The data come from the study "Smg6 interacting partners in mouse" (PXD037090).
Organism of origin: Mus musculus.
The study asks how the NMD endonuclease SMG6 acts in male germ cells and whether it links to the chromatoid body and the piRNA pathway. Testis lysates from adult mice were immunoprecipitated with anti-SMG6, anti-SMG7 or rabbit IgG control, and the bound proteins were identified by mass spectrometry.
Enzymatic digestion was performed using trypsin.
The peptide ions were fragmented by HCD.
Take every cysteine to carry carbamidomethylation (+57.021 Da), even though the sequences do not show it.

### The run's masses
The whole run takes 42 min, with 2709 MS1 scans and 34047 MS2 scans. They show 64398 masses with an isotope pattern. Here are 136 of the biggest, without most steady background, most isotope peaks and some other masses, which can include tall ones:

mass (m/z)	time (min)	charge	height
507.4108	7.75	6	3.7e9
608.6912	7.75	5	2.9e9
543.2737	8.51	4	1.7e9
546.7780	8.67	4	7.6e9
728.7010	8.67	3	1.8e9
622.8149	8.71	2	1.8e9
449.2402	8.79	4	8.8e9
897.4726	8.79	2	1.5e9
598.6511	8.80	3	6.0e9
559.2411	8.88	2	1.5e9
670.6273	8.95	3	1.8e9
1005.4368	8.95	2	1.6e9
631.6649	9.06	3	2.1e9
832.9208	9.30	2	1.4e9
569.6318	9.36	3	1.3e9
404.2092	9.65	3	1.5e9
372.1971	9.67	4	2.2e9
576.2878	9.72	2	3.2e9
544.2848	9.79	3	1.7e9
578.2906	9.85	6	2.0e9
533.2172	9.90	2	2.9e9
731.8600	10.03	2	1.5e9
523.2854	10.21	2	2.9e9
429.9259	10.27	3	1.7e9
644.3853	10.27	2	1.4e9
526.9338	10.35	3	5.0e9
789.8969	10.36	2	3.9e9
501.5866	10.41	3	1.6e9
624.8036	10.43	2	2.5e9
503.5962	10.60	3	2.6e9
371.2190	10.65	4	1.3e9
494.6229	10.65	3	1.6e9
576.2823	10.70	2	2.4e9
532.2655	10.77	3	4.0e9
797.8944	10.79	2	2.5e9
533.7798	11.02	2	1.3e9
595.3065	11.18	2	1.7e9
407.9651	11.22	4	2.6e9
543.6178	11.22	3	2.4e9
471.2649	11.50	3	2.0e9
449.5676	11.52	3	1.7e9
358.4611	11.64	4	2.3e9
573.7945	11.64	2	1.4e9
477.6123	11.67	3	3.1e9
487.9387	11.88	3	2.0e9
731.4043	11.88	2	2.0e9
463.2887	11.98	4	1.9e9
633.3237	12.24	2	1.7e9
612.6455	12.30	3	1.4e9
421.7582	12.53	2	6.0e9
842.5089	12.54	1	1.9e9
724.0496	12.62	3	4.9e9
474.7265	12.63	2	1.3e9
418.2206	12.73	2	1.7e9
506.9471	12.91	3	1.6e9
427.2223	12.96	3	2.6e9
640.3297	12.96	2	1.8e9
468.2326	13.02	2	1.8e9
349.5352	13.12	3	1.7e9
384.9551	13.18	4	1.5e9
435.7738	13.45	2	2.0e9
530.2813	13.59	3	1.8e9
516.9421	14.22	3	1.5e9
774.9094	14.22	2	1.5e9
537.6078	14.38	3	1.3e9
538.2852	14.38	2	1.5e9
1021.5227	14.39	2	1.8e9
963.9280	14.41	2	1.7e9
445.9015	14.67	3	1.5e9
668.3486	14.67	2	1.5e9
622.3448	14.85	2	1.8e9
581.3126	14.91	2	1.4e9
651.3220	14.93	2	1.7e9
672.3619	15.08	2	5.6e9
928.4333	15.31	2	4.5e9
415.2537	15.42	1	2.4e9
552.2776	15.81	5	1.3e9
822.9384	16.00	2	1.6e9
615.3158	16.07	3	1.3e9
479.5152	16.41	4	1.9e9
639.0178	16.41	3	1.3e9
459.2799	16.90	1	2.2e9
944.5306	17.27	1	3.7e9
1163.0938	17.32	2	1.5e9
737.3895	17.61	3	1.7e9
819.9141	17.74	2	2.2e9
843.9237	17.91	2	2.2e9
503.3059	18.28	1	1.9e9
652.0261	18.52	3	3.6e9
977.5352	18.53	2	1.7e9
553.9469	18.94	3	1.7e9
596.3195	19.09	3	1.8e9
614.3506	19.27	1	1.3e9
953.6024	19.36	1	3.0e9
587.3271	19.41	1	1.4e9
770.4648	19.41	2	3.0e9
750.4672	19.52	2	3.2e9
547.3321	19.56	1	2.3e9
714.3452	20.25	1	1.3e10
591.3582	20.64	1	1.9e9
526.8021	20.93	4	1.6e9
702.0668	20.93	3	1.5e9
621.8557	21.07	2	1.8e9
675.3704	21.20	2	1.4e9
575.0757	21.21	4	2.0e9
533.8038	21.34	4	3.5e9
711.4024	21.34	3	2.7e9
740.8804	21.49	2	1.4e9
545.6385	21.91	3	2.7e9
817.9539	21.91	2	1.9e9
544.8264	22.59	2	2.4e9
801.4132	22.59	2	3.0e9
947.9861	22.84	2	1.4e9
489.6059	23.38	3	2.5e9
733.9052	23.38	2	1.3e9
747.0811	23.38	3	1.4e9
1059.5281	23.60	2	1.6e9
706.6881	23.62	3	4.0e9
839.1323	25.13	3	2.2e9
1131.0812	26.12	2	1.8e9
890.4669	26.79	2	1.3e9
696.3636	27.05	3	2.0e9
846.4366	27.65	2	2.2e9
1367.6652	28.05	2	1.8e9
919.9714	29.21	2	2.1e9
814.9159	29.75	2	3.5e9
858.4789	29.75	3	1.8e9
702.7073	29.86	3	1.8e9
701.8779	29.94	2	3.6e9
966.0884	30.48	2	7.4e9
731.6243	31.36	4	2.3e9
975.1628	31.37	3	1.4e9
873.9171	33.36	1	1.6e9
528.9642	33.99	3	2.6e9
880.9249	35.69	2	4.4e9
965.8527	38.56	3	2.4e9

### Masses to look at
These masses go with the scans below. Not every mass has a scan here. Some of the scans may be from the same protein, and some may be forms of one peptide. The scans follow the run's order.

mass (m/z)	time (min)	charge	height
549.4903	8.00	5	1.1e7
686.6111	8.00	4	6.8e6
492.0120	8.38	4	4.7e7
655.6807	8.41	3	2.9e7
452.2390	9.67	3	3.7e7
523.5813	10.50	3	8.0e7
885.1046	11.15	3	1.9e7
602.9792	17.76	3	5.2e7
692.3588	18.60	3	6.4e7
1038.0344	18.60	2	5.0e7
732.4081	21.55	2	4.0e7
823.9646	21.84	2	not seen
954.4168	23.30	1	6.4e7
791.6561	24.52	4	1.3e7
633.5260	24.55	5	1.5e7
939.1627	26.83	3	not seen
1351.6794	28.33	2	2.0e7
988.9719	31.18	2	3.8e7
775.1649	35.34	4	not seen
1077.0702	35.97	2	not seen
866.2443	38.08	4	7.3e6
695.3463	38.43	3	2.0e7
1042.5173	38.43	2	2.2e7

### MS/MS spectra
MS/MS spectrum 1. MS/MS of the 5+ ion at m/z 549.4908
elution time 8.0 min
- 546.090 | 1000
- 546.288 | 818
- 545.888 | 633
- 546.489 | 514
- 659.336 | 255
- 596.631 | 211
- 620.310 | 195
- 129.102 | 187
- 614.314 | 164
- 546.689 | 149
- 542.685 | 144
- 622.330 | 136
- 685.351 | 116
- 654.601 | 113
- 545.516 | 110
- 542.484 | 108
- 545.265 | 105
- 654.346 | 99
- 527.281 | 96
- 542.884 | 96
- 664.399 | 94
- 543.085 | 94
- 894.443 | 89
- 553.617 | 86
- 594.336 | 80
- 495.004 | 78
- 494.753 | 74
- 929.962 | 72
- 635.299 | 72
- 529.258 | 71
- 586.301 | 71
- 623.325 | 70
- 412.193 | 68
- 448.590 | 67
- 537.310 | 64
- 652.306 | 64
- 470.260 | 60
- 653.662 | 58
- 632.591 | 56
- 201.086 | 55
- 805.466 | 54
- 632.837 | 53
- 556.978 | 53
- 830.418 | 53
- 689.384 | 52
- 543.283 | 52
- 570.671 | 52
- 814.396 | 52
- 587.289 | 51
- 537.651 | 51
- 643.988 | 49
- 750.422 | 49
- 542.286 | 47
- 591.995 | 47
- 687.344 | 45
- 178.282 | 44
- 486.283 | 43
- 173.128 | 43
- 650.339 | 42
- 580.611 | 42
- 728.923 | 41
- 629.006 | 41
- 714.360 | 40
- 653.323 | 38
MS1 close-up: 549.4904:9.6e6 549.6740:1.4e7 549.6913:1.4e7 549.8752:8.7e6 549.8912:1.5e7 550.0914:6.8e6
Peak labels: 546.090 is parent-NH3⁵⁺, 546.288 is parent-NH3⁵⁺ M+1, 545.888 is parent-H2O⁵⁺, 546.489 is parent-NH3⁵⁺ M+2, 659.336 is y17³⁺, 129.102 is y1-H2O, 546.689 is parent-NH3⁵⁺ M+3, 622.330 is b6-H2O, 594.336 is int(PPRKD), 635.299 is y11²⁺, 529.258 is y9²⁺, 586.301 is y5, 623.325 is b6-NH3, 412.193 is b4-H2O, 750.422 is b7-H2O, 591.995 is b16³⁺, 728.923 is b13-H2O²⁺, 714.360 is y6
Ranking:
1. ESGRPIKPPRKDLPDSQQQHQSSK 0.90
From: Bromodomain-containing protein 2 (Brd2, Q7JJ13)

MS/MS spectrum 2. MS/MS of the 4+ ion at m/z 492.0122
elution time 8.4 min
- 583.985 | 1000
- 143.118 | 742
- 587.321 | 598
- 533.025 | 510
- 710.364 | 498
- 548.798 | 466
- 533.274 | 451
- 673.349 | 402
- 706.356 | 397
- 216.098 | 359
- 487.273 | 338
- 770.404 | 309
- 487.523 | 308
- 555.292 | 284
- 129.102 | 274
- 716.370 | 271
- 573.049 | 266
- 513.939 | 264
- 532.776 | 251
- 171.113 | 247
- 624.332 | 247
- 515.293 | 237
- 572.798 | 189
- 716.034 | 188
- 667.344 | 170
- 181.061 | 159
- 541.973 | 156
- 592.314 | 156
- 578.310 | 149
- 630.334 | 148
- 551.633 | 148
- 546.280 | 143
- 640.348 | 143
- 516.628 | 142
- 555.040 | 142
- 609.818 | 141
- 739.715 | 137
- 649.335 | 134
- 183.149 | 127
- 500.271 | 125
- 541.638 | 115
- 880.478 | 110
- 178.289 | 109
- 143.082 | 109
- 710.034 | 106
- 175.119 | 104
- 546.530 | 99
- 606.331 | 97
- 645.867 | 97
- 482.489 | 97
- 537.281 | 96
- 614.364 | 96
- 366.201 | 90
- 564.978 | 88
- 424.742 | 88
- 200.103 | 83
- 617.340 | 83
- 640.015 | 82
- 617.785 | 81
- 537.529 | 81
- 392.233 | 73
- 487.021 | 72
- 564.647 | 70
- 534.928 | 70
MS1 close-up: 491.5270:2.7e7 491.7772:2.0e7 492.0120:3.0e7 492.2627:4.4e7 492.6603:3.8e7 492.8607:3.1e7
Peak labels: 583.985 is y16³⁺, 548.798 is y10²⁺, 706.356 is y13²⁺, 216.098 is b2, 770.404 is y14²⁺, 513.939 is y14³⁺, 592.314 is y11²⁺, 551.633 is y15³⁺, 649.335 is y12²⁺, 500.271 is y9²⁺, 175.119 is y1, 366.201 is y10³⁺, 392.233 is y7²⁺
Ranking:
1. SQPLKNNSPSEAGRPQVR 0.99
From: Spermatogenesis-associated protein 21 (Spata21, Q8BHW6)

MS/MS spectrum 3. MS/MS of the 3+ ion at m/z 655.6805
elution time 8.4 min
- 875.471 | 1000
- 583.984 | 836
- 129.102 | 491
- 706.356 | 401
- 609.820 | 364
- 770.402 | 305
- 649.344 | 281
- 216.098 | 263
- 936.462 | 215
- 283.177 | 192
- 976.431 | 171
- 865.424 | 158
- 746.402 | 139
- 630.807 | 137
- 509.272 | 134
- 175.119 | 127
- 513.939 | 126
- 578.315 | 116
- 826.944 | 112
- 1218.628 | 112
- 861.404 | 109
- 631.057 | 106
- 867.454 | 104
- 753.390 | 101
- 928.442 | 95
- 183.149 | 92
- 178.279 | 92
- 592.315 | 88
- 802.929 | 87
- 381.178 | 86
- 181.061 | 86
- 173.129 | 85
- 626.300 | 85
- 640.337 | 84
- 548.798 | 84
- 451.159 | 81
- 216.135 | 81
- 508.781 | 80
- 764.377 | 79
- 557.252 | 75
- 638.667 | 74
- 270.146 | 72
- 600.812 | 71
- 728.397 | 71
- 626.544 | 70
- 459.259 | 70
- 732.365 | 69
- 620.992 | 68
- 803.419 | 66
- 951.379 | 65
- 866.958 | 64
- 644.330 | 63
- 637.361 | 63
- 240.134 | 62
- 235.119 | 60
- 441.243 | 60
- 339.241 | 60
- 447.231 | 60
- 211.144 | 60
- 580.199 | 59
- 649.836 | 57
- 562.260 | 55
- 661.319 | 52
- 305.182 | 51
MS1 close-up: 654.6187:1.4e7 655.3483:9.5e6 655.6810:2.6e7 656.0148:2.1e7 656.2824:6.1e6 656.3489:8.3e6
The same neutral mass as scan 2, at another charge and at about the same time. Recurring here: that scan's b2, y1, y10²⁺, y11²⁺, y13²⁺, y14²⁺ and y16³⁺.
Peak labels: 875.471 is y16²⁺, 583.984 is y16³⁺, 706.356 is y13²⁺, 770.402 is y14²⁺, 216.098 is b2, 175.119 is y1, 826.944 is y15²⁺, 867.454 is y16-NH3²⁺ M+1, 592.315 is y11²⁺, 548.798 is y10²⁺, 866.958 is y16-NH3²⁺, 339.241 is int(PLK)
Ranking:
1. SQPLKNNSPSEAGRPQVR 0.90
From: Spermatogenesis-associated protein 21 (Spata21, Q8BHW6)
Another precursor seems to contribute: GSSKVTSVPGKATDTATAGTK (3+), giving 305.182 is y3, 459.259 is b5, 746.402 is b8, 764.377 is y8, 865.424 is y9, 936.462 is y10, 1218.628 is y13

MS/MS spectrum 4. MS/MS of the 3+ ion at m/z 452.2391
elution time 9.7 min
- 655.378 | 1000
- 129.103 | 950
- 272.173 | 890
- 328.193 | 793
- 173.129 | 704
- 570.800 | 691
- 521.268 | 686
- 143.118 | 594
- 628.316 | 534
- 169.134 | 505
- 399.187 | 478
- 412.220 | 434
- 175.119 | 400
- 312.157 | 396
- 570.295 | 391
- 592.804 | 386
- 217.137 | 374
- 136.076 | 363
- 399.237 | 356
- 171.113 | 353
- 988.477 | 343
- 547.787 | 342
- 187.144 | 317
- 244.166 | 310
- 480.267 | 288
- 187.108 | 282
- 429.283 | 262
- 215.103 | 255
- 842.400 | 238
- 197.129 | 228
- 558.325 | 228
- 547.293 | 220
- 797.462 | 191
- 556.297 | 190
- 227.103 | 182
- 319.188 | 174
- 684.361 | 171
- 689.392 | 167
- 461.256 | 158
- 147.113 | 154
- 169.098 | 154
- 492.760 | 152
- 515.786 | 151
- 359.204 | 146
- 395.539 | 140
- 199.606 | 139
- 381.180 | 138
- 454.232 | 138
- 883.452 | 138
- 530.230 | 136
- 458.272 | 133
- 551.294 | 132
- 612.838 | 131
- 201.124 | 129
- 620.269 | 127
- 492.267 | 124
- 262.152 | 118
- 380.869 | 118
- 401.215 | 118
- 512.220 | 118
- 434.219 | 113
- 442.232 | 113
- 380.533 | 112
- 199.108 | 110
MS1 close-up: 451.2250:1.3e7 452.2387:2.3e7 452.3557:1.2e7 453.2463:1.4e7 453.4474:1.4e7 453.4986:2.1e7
Peak labels: 655.378 is y6, 129.103 is y1-H2O, 328.193 is y6²⁺, 143.118 is a2, 399.187 is int(PVDS), 412.220 is int(PEGK), 312.157 is int(PVD), 592.804 is y11²⁺, 171.113 is b2, 988.477 is y9, 244.166 is y2, 429.283 is y4, 558.325 is y5, 319.188 is y6-H2O²⁺, 147.113 is y1, 395.539 is y11³⁺, 530.230 is int(PVDSM)
Ranking:
1. VAPVDSMPEGKPK 0.99
From: Transmembrane protein 247 (Tmem247, Q497K7)

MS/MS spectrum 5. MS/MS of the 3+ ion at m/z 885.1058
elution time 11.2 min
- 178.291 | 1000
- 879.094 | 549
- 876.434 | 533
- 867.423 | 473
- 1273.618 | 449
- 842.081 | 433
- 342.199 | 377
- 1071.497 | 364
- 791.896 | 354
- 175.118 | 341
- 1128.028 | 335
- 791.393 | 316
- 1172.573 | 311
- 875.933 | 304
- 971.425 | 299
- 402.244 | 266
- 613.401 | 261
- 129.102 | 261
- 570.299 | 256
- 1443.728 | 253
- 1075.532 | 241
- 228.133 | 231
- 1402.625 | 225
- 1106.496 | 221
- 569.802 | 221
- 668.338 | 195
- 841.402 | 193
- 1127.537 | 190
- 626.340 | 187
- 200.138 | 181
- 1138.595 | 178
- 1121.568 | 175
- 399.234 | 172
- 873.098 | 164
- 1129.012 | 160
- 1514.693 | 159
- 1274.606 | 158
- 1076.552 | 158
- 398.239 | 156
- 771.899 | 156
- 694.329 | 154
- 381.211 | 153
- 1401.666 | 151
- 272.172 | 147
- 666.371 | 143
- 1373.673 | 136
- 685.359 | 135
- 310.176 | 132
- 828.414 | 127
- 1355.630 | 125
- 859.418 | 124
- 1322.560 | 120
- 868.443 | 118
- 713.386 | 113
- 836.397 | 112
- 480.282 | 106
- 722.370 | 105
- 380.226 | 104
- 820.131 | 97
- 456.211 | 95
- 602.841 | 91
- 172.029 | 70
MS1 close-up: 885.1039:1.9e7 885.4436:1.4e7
Peak labels: 879.094 is parent-NH3³⁺, 342.199 is y6²⁺, 1071.497 is b10, 791.896 is y15²⁺ M+1, 175.118 is y1, 791.393 is y15²⁺, 570.299 is y10²⁺ M+1, 569.802 is y10²⁺, 1127.537 is y22²⁺, 626.340 is y11²⁺, 1138.595 is y10, 1121.568 is y10-NH3, 399.234 is b3, 1514.693 is b15, 272.172 is y2, 666.371 is y6-NH3, 828.414 is b8
Ranking:
1. ELRPTGSSQDGSGELPTQEPSARPR isolated at M+1 0.90
From: Spermatogenesis-associated protein 21 (Spata21, Q8BHW6)

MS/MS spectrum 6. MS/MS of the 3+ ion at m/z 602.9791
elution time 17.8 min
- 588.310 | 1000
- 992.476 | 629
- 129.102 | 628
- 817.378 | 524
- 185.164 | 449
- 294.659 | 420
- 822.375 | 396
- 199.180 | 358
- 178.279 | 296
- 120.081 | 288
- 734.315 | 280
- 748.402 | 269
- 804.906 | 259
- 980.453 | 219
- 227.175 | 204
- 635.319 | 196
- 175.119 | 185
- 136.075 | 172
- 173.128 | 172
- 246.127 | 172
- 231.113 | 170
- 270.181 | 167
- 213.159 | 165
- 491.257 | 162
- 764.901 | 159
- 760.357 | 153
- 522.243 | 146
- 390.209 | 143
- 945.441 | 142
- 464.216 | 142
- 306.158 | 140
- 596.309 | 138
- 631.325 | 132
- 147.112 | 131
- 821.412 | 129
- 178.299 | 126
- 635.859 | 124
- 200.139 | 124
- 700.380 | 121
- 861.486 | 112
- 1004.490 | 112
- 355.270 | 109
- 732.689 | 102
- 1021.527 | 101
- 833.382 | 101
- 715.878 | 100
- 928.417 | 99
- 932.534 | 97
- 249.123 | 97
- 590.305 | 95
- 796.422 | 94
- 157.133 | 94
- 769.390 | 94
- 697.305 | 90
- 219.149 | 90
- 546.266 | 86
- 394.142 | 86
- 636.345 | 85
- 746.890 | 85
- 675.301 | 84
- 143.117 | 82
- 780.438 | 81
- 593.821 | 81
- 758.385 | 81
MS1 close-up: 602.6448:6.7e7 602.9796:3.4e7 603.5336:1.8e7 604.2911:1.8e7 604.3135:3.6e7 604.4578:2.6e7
Peak labels: none
Ranking: no reliable match
Part of the spectrum fits: IIKDFMIQGGDPTGTGR (3+), giving 175.119 is y1, 227.175 is b2, 355.270 is b3, 390.209 is y4, 491.257 is y5, 588.310 is y6, 748.402 is b6, 760.357 is y8, 817.378 is y9, 861.486 is b7, 945.441 is y10

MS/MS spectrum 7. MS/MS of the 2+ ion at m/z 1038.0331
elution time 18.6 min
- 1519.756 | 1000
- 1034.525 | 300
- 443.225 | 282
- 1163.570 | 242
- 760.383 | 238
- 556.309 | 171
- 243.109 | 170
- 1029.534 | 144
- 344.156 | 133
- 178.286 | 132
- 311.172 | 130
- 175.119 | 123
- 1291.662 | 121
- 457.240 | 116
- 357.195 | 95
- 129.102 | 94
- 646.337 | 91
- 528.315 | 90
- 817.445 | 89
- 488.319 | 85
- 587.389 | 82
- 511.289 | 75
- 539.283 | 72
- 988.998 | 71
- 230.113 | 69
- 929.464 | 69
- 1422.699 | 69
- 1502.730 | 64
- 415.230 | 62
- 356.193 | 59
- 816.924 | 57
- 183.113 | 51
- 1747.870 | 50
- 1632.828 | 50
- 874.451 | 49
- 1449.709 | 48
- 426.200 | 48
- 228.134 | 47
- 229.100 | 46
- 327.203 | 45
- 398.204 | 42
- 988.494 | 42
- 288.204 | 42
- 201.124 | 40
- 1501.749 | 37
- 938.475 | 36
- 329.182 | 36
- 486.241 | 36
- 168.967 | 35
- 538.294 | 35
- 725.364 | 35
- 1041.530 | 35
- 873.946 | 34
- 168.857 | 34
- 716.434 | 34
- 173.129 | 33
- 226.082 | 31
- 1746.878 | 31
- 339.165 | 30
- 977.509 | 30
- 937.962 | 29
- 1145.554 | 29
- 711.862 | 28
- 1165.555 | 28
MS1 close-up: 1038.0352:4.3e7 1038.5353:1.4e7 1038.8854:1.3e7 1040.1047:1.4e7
Peak labels: 1519.756 is y13, 1034.525 is y9, 443.225 is b4, 1163.570 is y10, 760.383 is y13²⁺, 556.309 is b5, 243.109 is int(QN), 1029.534 is parent-NH3²⁺, 344.156 is int(TQN), 311.172 is b3-H2O, 175.119 is y1, 1291.662 is y11, 457.240 is int(TQNL), 357.195 is int(PMK), 646.337 is y11²⁺, 528.315 is a5, 488.319 is y4, 587.389 is y5, 539.283 is b5-NH3, 988.998 is y17²⁺ M+1, 230.113 is int(TQ), 929.464 is y16-NH3²⁺, 1422.699 is y12, 1502.730 is y13-NH3, 415.230 is a4, 356.193 is int(QNL), 816.924 is y14²⁺, 183.113 is b2-H2O, 1747.870 is y15 M+1, 1632.828 is y14, 874.451 is y15²⁺ M+1, 426.200 is b4-NH3, 228.134 is int(NL), 229.100 is int(PM), 988.494 is y17²⁺, 288.204 is y2, 201.124 is b2, 1501.749 is y13-H2O, 329.182 is b3, 538.294 is b5-H2O, 1041.530 is b9, 873.946 is y15²⁺, 716.434 is y6, 173.129 is a2, 1746.878 is y15, 977.509 is y8, 937.962 is y16²⁺, 1145.554 is y10-H2O, 711.862 is y12²⁺
Ranking:
1. VTQNLPMKEGCTEVSLLR 0.99
From: Heterogeneous nuclear ribonucleoprotein U-like protein 2 (Hnrnpul2, Q00PI9)

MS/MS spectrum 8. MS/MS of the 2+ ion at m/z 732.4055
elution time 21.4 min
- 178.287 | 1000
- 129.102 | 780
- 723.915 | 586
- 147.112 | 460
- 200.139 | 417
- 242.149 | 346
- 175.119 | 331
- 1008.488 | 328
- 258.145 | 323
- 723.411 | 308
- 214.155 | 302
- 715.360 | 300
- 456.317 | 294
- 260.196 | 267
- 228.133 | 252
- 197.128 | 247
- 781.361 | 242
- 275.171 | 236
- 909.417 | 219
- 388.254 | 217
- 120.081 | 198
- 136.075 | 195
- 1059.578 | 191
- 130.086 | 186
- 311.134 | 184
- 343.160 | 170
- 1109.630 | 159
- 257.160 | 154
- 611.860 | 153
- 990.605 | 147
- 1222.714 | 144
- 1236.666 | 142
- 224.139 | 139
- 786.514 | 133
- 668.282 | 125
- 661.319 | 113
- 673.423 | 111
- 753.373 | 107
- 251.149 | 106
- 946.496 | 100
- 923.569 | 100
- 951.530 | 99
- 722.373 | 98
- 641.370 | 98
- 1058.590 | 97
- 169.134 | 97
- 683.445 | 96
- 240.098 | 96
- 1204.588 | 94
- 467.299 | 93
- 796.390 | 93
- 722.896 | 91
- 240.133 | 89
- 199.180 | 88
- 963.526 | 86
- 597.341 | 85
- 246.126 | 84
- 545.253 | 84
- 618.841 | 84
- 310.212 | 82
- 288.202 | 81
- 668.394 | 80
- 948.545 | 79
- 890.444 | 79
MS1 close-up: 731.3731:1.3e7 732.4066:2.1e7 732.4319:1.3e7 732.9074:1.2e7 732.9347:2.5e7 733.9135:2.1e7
Peak labels: 129.102 is y1-H2O, 147.112 is y1, 200.139 is a2, 1008.488 is b9, 456.317 is y4, 260.196 is y2, 228.133 is b2, 781.361 is b7, 909.417 is b8, 130.086 is y1-NH3, 343.160 is b3, 990.605 is y9, 1236.666 is y11, 668.282 is b6, 753.373 is a7, 683.445 is y6, 467.299 is y8²⁺, 618.841 is y11²⁺, 310.212 is int(PVI)
Ranking:
1. NIDMGHIQVPVIK 0.99
From: Sperm-associated antigen 16 protein (Spag16, Q8K450)

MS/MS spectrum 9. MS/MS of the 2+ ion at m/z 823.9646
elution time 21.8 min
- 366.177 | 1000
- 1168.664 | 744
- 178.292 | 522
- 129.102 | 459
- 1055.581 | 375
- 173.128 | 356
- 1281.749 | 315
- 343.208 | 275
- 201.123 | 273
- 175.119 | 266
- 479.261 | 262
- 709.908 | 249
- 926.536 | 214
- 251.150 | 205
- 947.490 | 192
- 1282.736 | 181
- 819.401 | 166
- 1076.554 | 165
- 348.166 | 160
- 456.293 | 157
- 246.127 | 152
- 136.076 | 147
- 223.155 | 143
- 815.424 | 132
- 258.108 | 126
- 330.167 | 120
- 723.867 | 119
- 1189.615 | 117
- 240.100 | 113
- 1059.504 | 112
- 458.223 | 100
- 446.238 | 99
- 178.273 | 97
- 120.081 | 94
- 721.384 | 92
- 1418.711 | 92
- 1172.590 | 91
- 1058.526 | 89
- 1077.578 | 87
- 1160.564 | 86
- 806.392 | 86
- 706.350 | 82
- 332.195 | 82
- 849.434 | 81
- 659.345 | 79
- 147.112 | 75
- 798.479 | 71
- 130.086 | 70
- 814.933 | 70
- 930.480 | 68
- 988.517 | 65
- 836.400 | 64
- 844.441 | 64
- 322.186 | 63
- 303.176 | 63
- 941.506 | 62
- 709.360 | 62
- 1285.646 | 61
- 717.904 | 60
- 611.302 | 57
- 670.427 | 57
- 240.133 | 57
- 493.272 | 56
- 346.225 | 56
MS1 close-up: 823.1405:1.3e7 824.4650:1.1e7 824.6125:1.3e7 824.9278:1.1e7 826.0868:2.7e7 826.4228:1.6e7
Peak labels: 366.177 is b3, 1168.664 is y10, 1055.581 is y9, 1281.749 is y11, 343.208 is y3, 201.123 is a2, 175.119 is y1, 479.261 is b4, 709.908 is y12²⁺, 926.536 is y8, 251.150 is int(IH), 348.166 is b3-H2O, 456.293 is y4, 223.155 is int(IH-CO), 258.108 is int(EQ), 240.100 is int(EQ-H2O), 721.384 is b6, 798.479 is y7, 670.427 is y6, 493.272 is int(HILE)
Ranking:
1. DIHILEQQTILPAR 0.99
From: Sperm-associated antigen 16 protein (Spag16, Q8K450)

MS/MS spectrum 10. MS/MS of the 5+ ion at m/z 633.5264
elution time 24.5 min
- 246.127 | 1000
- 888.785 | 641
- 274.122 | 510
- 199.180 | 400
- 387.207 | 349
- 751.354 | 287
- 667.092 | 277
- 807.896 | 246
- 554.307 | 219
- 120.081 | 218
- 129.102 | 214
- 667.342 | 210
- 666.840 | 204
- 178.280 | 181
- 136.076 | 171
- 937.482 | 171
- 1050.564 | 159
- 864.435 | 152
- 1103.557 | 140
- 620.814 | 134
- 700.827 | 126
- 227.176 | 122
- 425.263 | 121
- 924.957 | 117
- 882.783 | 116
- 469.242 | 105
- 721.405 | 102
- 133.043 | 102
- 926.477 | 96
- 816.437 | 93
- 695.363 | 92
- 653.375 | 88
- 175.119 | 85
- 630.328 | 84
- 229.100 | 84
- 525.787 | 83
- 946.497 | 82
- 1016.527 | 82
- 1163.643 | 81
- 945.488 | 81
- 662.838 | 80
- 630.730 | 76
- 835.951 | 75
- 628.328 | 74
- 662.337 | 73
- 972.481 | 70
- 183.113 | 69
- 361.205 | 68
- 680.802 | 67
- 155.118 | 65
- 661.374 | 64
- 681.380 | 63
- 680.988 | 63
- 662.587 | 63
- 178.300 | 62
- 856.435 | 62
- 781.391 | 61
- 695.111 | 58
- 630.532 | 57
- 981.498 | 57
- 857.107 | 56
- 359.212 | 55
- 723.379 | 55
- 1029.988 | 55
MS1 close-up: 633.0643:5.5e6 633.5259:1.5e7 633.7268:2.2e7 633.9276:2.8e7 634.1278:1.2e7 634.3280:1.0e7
Peak labels: 246.127 is a2, 888.785 is y23³⁺, 274.122 is b2, 199.180 is int(LI-CO), 387.207 is b3, 751.354 is y12²⁺, 807.896 is y13²⁺, 554.307 is y4, 136.076 is immonium Y, 864.435 is y14²⁺, 1103.557 is y9, 620.814 is y10²⁺, 700.827 is y11²⁺, 227.176 is int(LI), 425.263 is y3, 133.043 is a1, 926.477 is y24³⁺, 816.437 is y6, 653.375 is y5, 175.119 is y1, 946.497 is y7 M+1, 1016.527 is y8, 945.488 is y7, 972.481 is y16²⁺, 856.435 is y22³⁺, 359.212 is a3, 1029.988 is y17²⁺
Ranking:
1. CLILPARPALDSELLTCHSAEYVEHLR 0.99
From: Protein deacetylase HDAC6 (Hdac6, Q9Z2V5)

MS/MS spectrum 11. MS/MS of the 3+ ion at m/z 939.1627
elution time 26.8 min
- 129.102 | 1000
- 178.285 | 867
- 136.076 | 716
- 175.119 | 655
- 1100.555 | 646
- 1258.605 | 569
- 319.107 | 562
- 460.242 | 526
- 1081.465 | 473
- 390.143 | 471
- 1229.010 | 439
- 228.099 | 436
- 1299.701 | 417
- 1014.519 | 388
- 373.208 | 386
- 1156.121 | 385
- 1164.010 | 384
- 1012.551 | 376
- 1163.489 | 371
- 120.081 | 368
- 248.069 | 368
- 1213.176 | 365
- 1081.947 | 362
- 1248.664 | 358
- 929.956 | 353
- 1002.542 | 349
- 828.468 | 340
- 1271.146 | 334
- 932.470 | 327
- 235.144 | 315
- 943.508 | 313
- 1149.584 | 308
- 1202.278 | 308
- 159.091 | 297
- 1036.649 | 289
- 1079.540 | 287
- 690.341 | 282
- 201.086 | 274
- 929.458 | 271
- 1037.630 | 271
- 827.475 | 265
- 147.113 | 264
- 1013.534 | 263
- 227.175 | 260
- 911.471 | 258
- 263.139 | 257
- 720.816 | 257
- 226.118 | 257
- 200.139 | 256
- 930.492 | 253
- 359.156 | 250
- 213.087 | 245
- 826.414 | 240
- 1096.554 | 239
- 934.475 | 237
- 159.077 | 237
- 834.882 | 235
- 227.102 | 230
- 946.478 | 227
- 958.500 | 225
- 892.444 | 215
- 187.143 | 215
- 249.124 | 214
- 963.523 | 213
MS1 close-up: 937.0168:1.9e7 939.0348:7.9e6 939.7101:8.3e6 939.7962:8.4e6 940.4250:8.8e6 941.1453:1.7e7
Peak labels: 129.102 is y1-H2O, 319.107 is b3, 460.242 is y4, 390.143 is b4, 1299.701 is y12, 373.208 is y3, 1156.121 is y21²⁺, 248.069 is b2, 1002.542 is y9, 929.458 is b9, 147.113 is y1, 911.471 is b9-H2O, 934.475 is y17-NH3²⁺
Ranking:
1. SCAAIAELLQQSKNPSISQTLLSPEK isolated at M+2 0.85
2. something else 0.15
From: Proteasome activator complex subunit 4 (Psme4, Q5SSW2)

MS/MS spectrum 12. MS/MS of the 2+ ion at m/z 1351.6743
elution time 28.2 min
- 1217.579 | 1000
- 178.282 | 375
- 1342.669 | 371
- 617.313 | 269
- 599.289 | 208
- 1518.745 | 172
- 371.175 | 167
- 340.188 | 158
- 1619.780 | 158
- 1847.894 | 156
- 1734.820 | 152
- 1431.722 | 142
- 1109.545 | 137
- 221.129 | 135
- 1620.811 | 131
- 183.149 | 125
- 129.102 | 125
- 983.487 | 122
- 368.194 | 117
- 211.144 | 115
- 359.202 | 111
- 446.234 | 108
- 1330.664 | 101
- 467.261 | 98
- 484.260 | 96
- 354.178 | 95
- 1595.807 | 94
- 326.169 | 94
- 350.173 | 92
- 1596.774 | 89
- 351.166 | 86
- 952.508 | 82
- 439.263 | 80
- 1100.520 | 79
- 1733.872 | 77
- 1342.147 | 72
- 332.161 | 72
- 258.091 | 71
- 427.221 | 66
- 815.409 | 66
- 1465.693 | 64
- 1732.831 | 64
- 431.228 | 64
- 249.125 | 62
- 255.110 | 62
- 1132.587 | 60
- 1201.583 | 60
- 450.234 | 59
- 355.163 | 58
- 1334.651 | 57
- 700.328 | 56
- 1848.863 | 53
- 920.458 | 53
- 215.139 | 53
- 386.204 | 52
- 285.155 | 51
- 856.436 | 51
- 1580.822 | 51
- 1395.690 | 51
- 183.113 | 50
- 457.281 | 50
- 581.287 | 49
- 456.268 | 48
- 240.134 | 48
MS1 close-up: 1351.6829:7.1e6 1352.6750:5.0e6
Peak labels: 1217.579 is y11, 1342.669 is parent-H2O²⁺, 1518.745 is y14, 371.175 is int(PCL), 1619.780 is y15, 1847.894 is y17, 1734.820 is y16, 1431.722 is y13, 1109.545 is y20²⁺, 183.149 is int(IP-CO), 368.194 is b4-H2O, 211.144 is int(IP), 359.202 is y3, 446.234 is y4, 1330.664 is y12, 467.261 is b5-H2O, 484.260 is int(PCLL), 258.091 is int(PC), 700.328 is int(PCLLDT), 920.458 is y8, 215.139 is int(TI), 386.204 is b4, 285.155 is b3
Ranking:
1. LNGTVPCLLDTSTIPAEELTMSPSR 0.99
From: STE20-related kinase adapter protein alpha (Strada, Q3UUJ4)

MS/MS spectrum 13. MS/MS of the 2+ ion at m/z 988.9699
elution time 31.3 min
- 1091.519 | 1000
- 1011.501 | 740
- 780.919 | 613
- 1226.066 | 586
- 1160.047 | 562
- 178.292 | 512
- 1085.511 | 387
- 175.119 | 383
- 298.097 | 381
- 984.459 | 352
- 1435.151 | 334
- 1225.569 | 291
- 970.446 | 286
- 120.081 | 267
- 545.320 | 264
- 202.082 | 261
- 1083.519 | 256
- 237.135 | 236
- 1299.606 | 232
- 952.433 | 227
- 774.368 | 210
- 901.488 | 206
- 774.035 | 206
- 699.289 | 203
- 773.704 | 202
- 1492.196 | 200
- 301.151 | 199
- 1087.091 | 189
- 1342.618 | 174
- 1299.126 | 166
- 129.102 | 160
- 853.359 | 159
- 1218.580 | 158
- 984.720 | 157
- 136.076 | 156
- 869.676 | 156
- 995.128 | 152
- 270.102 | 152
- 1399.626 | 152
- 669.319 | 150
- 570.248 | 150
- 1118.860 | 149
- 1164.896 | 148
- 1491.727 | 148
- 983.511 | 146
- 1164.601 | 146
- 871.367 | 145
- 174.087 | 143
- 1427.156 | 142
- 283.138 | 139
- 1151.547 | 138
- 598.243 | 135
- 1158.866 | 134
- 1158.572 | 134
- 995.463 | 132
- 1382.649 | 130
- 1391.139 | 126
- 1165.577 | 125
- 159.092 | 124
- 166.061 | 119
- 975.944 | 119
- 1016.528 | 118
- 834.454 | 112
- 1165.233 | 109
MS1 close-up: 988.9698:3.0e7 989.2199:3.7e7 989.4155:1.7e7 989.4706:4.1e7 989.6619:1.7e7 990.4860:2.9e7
Peak labels: none
Ranking: none found

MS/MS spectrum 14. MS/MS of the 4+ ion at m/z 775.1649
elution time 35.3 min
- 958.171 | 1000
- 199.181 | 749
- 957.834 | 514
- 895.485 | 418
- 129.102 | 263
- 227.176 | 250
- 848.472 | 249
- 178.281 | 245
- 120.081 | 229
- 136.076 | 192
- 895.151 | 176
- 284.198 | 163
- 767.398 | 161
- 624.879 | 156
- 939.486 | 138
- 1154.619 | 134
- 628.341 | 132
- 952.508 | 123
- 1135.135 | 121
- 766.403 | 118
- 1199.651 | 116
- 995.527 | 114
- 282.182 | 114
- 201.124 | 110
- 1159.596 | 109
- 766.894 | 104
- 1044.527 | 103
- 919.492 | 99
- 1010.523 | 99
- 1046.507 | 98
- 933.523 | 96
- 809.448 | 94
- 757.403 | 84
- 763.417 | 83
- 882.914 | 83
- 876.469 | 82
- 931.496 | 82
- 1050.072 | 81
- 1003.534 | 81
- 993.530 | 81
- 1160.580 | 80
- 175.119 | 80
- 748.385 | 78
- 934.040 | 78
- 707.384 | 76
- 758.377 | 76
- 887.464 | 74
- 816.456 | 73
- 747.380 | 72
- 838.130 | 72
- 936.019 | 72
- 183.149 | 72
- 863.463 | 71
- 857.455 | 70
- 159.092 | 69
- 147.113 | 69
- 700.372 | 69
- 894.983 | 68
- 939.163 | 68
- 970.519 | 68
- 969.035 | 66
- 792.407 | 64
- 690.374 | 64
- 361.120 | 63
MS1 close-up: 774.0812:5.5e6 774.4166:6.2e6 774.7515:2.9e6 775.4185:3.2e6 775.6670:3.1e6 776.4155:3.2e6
Peak labels: 958.171 is y26³⁺ M+1, 199.181 is a2, 957.834 is y26³⁺, 895.485 is y24³⁺ M+1, 129.102 is y1-H2O, 227.176 is b2, 895.151 is y24³⁺, 284.198 is b3, 1135.135 is y20²⁺, 1199.651 is y21²⁺, 995.527 is y27³⁺, 1159.596 is y10, 1046.507 is y9, 931.496 is y8, 1050.072 is y18²⁺, 993.530 is y17²⁺, 816.456 is y7, 936.019 is y16²⁺, 863.463 is y15-NH3²⁺, 147.113 is y1, 700.372 is b7, 361.120 is int(GMGD)
Ranking:
1. LLGMGDIEGLIDKVNELKLDDNEALIEK 0.90
From: Signal recognition particle subunit SRP54 (Srp54, P14576)

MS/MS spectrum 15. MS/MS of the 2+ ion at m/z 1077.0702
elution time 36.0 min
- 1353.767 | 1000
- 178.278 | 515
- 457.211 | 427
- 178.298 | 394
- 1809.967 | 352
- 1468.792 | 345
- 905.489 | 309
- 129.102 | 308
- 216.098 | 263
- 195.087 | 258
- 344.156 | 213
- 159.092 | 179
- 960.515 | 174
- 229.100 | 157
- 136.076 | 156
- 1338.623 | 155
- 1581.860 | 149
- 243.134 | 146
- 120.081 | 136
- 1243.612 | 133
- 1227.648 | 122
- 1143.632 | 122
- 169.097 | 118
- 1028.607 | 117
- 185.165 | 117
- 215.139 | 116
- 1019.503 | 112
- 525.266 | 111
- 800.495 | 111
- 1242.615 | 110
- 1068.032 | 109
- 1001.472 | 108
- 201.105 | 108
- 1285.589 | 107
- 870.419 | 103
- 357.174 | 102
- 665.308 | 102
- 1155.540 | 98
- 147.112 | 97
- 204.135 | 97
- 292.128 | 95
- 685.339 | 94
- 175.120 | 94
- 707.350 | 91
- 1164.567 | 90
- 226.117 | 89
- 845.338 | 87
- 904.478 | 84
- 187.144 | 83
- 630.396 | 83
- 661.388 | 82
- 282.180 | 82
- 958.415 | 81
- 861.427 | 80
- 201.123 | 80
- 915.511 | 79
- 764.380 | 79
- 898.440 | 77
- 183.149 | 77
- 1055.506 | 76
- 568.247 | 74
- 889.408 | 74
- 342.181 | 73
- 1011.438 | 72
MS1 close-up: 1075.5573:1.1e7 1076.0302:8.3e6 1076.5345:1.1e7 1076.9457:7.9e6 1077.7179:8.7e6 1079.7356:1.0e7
Peak labels: 1353.767 is y13, 457.211 is int(PMLD), 1809.967 is y17, 1468.792 is y14, 905.489 is y17²⁺, 216.098 is b2, 344.156 is b3, 960.515 is y18-H2O²⁺, 1581.860 is y15, 1143.632 is y11, 1028.607 is y10, 800.495 is y8, 685.339 is b6, 175.120 is y1, 630.396 is y6, 915.511 is y9, 342.181 is int(PML)
Ranking:
1. SQQPMLDPIDLDAVSALLAR 0.99
From: Protein WWC2 (Wwc2, Q6NXJ0)

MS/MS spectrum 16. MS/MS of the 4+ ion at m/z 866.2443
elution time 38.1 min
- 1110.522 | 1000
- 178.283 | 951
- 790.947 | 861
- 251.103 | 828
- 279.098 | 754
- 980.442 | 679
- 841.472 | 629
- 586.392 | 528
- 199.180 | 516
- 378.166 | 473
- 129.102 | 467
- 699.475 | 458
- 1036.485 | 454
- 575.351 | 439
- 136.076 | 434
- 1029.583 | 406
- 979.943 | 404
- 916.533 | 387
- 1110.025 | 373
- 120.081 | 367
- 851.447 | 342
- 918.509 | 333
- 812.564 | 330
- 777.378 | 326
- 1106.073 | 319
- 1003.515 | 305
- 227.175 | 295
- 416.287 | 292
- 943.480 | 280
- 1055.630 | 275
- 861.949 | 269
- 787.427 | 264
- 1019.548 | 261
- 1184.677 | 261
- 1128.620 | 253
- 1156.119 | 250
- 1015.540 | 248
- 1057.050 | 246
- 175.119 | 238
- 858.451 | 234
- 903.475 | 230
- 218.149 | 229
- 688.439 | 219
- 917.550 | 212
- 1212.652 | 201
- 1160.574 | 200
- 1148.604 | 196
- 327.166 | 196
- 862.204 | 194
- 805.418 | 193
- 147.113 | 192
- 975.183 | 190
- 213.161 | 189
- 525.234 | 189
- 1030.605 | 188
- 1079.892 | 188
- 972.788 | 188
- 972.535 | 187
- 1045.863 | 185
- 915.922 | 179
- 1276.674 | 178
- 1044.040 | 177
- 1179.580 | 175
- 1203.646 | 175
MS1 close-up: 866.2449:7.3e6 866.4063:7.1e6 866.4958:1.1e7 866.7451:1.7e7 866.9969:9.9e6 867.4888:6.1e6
Peak labels: 199.180 is a2, 575.351 is y5, 227.175 is b2, 1184.677 is y11-NH3, 175.119 is y1, 688.439 is y6
Ranking:
1. LIPTLVSIMQAPADKIPAGLCATAIDILTTVVR 0.60
2. something else 0.40
From: Importin-9 (Ipo9, Q91YE6), if the peptide is right

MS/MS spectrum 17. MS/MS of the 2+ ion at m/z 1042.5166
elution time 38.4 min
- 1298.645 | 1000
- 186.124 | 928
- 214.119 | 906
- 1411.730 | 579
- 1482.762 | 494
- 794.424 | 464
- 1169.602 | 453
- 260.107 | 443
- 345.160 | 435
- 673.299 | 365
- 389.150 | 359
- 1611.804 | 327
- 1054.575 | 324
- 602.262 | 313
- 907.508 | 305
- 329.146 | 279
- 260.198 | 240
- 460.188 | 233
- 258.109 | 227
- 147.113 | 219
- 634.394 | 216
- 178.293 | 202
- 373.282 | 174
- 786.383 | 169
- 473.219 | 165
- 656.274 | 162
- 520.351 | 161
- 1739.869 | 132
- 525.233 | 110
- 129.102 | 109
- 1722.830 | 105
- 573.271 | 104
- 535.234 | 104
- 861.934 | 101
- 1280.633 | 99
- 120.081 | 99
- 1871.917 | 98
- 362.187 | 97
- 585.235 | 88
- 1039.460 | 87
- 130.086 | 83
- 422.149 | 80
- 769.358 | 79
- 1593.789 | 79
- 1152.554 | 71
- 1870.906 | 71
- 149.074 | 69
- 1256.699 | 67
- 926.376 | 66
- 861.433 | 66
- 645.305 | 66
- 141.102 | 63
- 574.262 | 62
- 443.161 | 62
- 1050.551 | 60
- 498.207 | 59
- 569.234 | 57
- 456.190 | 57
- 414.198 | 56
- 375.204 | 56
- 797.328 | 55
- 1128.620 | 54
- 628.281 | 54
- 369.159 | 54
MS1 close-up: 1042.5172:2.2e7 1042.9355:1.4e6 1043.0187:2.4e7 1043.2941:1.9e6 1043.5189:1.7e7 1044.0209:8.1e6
Peak labels: 1298.645 is y10, 186.124 is a2, 214.119 is b2, 1411.730 is y11, 1482.762 is y12, 794.424 is y6, 1169.602 is y9, 260.107 is int(MQ), 345.160 is b3, 673.299 is b6, 389.150 is int(MQE), 1611.804 is y13, 1054.575 is y8, 602.262 is b5, 907.508 is y7, 329.146 is int(QEA), 260.198 is y2, 460.188 is int(MQEA), 258.109 is int(QE), 147.113 is y1, 634.394 is y5, 373.282 is y3, 786.383 is b7, 473.219 is b4, 656.274 is b6-NH3, 520.351 is y4, 1739.869 is y14, 129.102 is y1-H2O, 1722.830 is y14-NH3, 535.234 is int(FLCN), 861.934 is y14-H2O²⁺ M+1, 1280.633 is y10-H2O, 120.081 is immonium F, 1871.917 is y15 M+1, 585.235 is b5-NH3, 130.086 is y1-NH3, 422.149 is int(CNF), 769.358 is b7-NH3, 1593.789 is y13-H2O, 1870.906 is y15, 861.433 is y14-H2O²⁺, 645.305 is a6, 456.190 is b4-NH3, 375.204 is int(NFL)
Ranking:
1. NVMQEAIEDFLCNFLIK 0.99
From: Sperm-associated antigen 16 protein (Spag16, Q8K450)

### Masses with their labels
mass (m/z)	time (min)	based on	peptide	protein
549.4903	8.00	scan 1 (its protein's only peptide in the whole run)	ESGRPIKPPRKDLPDSQQQHQSSK	Brd2 (rests on one peptide)
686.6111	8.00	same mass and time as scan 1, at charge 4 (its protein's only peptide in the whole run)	ESGRPIKPPRKDLPDSQQQHQSSK	Brd2 (rests on one peptide)
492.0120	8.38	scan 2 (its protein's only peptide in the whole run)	SQPLKNNSPSEAGRPQVR	Spata21 (rests on one peptide)
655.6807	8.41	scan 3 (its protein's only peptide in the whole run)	SQPLKNNSPSEAGRPQVR	Spata21 (rests on one peptide)
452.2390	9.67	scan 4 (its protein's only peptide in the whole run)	VAPVDSMPEGKPK	Tmem247 (rests on one peptide)
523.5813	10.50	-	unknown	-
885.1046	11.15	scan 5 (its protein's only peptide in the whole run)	ELRPTGSSQDGSGELPTQEPSARPR isolated at M+1	Spata21 (rests on one peptide)
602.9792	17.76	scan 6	unknown	-
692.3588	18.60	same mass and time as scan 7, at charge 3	VTQNLPMKEGCTEVSLLR	Hnrnpul2
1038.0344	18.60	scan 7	VTQNLPMKEGCTEVSLLR	Hnrnpul2
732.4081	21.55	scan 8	NIDMGHIQVPVIK	Spag16
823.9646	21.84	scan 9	DIHILEQQTILPAR	Spag16
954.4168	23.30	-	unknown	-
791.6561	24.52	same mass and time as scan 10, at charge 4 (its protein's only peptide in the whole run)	CLILPARPALDSELLTCHSAEYVEHLR	Hdac6 (rests on one peptide)
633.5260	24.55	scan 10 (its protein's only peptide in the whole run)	CLILPARPALDSELLTCHSAEYVEHLR	Hdac6 (rests on one peptide)
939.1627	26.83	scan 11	SCAAIAELLQQSKNPSISQTLLSPEK isolated at M+2	Psme4
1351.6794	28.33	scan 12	LNGTVPCLLDTSTIPAEELTMSPSR	Strada
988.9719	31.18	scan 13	unknown	-
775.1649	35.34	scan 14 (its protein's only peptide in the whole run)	LLGMGDIEGLIDKVNELKLDDNEALIEK	Srp54 (rests on one peptide)
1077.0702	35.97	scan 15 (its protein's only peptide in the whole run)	SQQPMLDPIDLDAVSALLAR	Wwc2 (rests on one peptide)
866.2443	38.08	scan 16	LIPTLVSIMQAPADKIPAGLCATAIDILTTVVR (uncertain)	Ipo9, if the peptide is right
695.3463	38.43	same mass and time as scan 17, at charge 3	NVMQEAIEDFLCNFLIK	Spag16
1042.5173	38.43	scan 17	NVMQEAIEDFLCNFLIK	Spag16

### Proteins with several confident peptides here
- Scans 2, 3 and 5: 2 peptides of Spermatogenesis-associated protein 21 (Spata21, Q8BHW6). These scans cover residues 66-90 and 164-181 of its 681 residues.
- Scans 8, 9 and 17: 3 peptides of Sperm-associated antigen 16 protein (Spag16, Q8K450). These scans cover residues 83-113 and 258-270 of its 639 residues.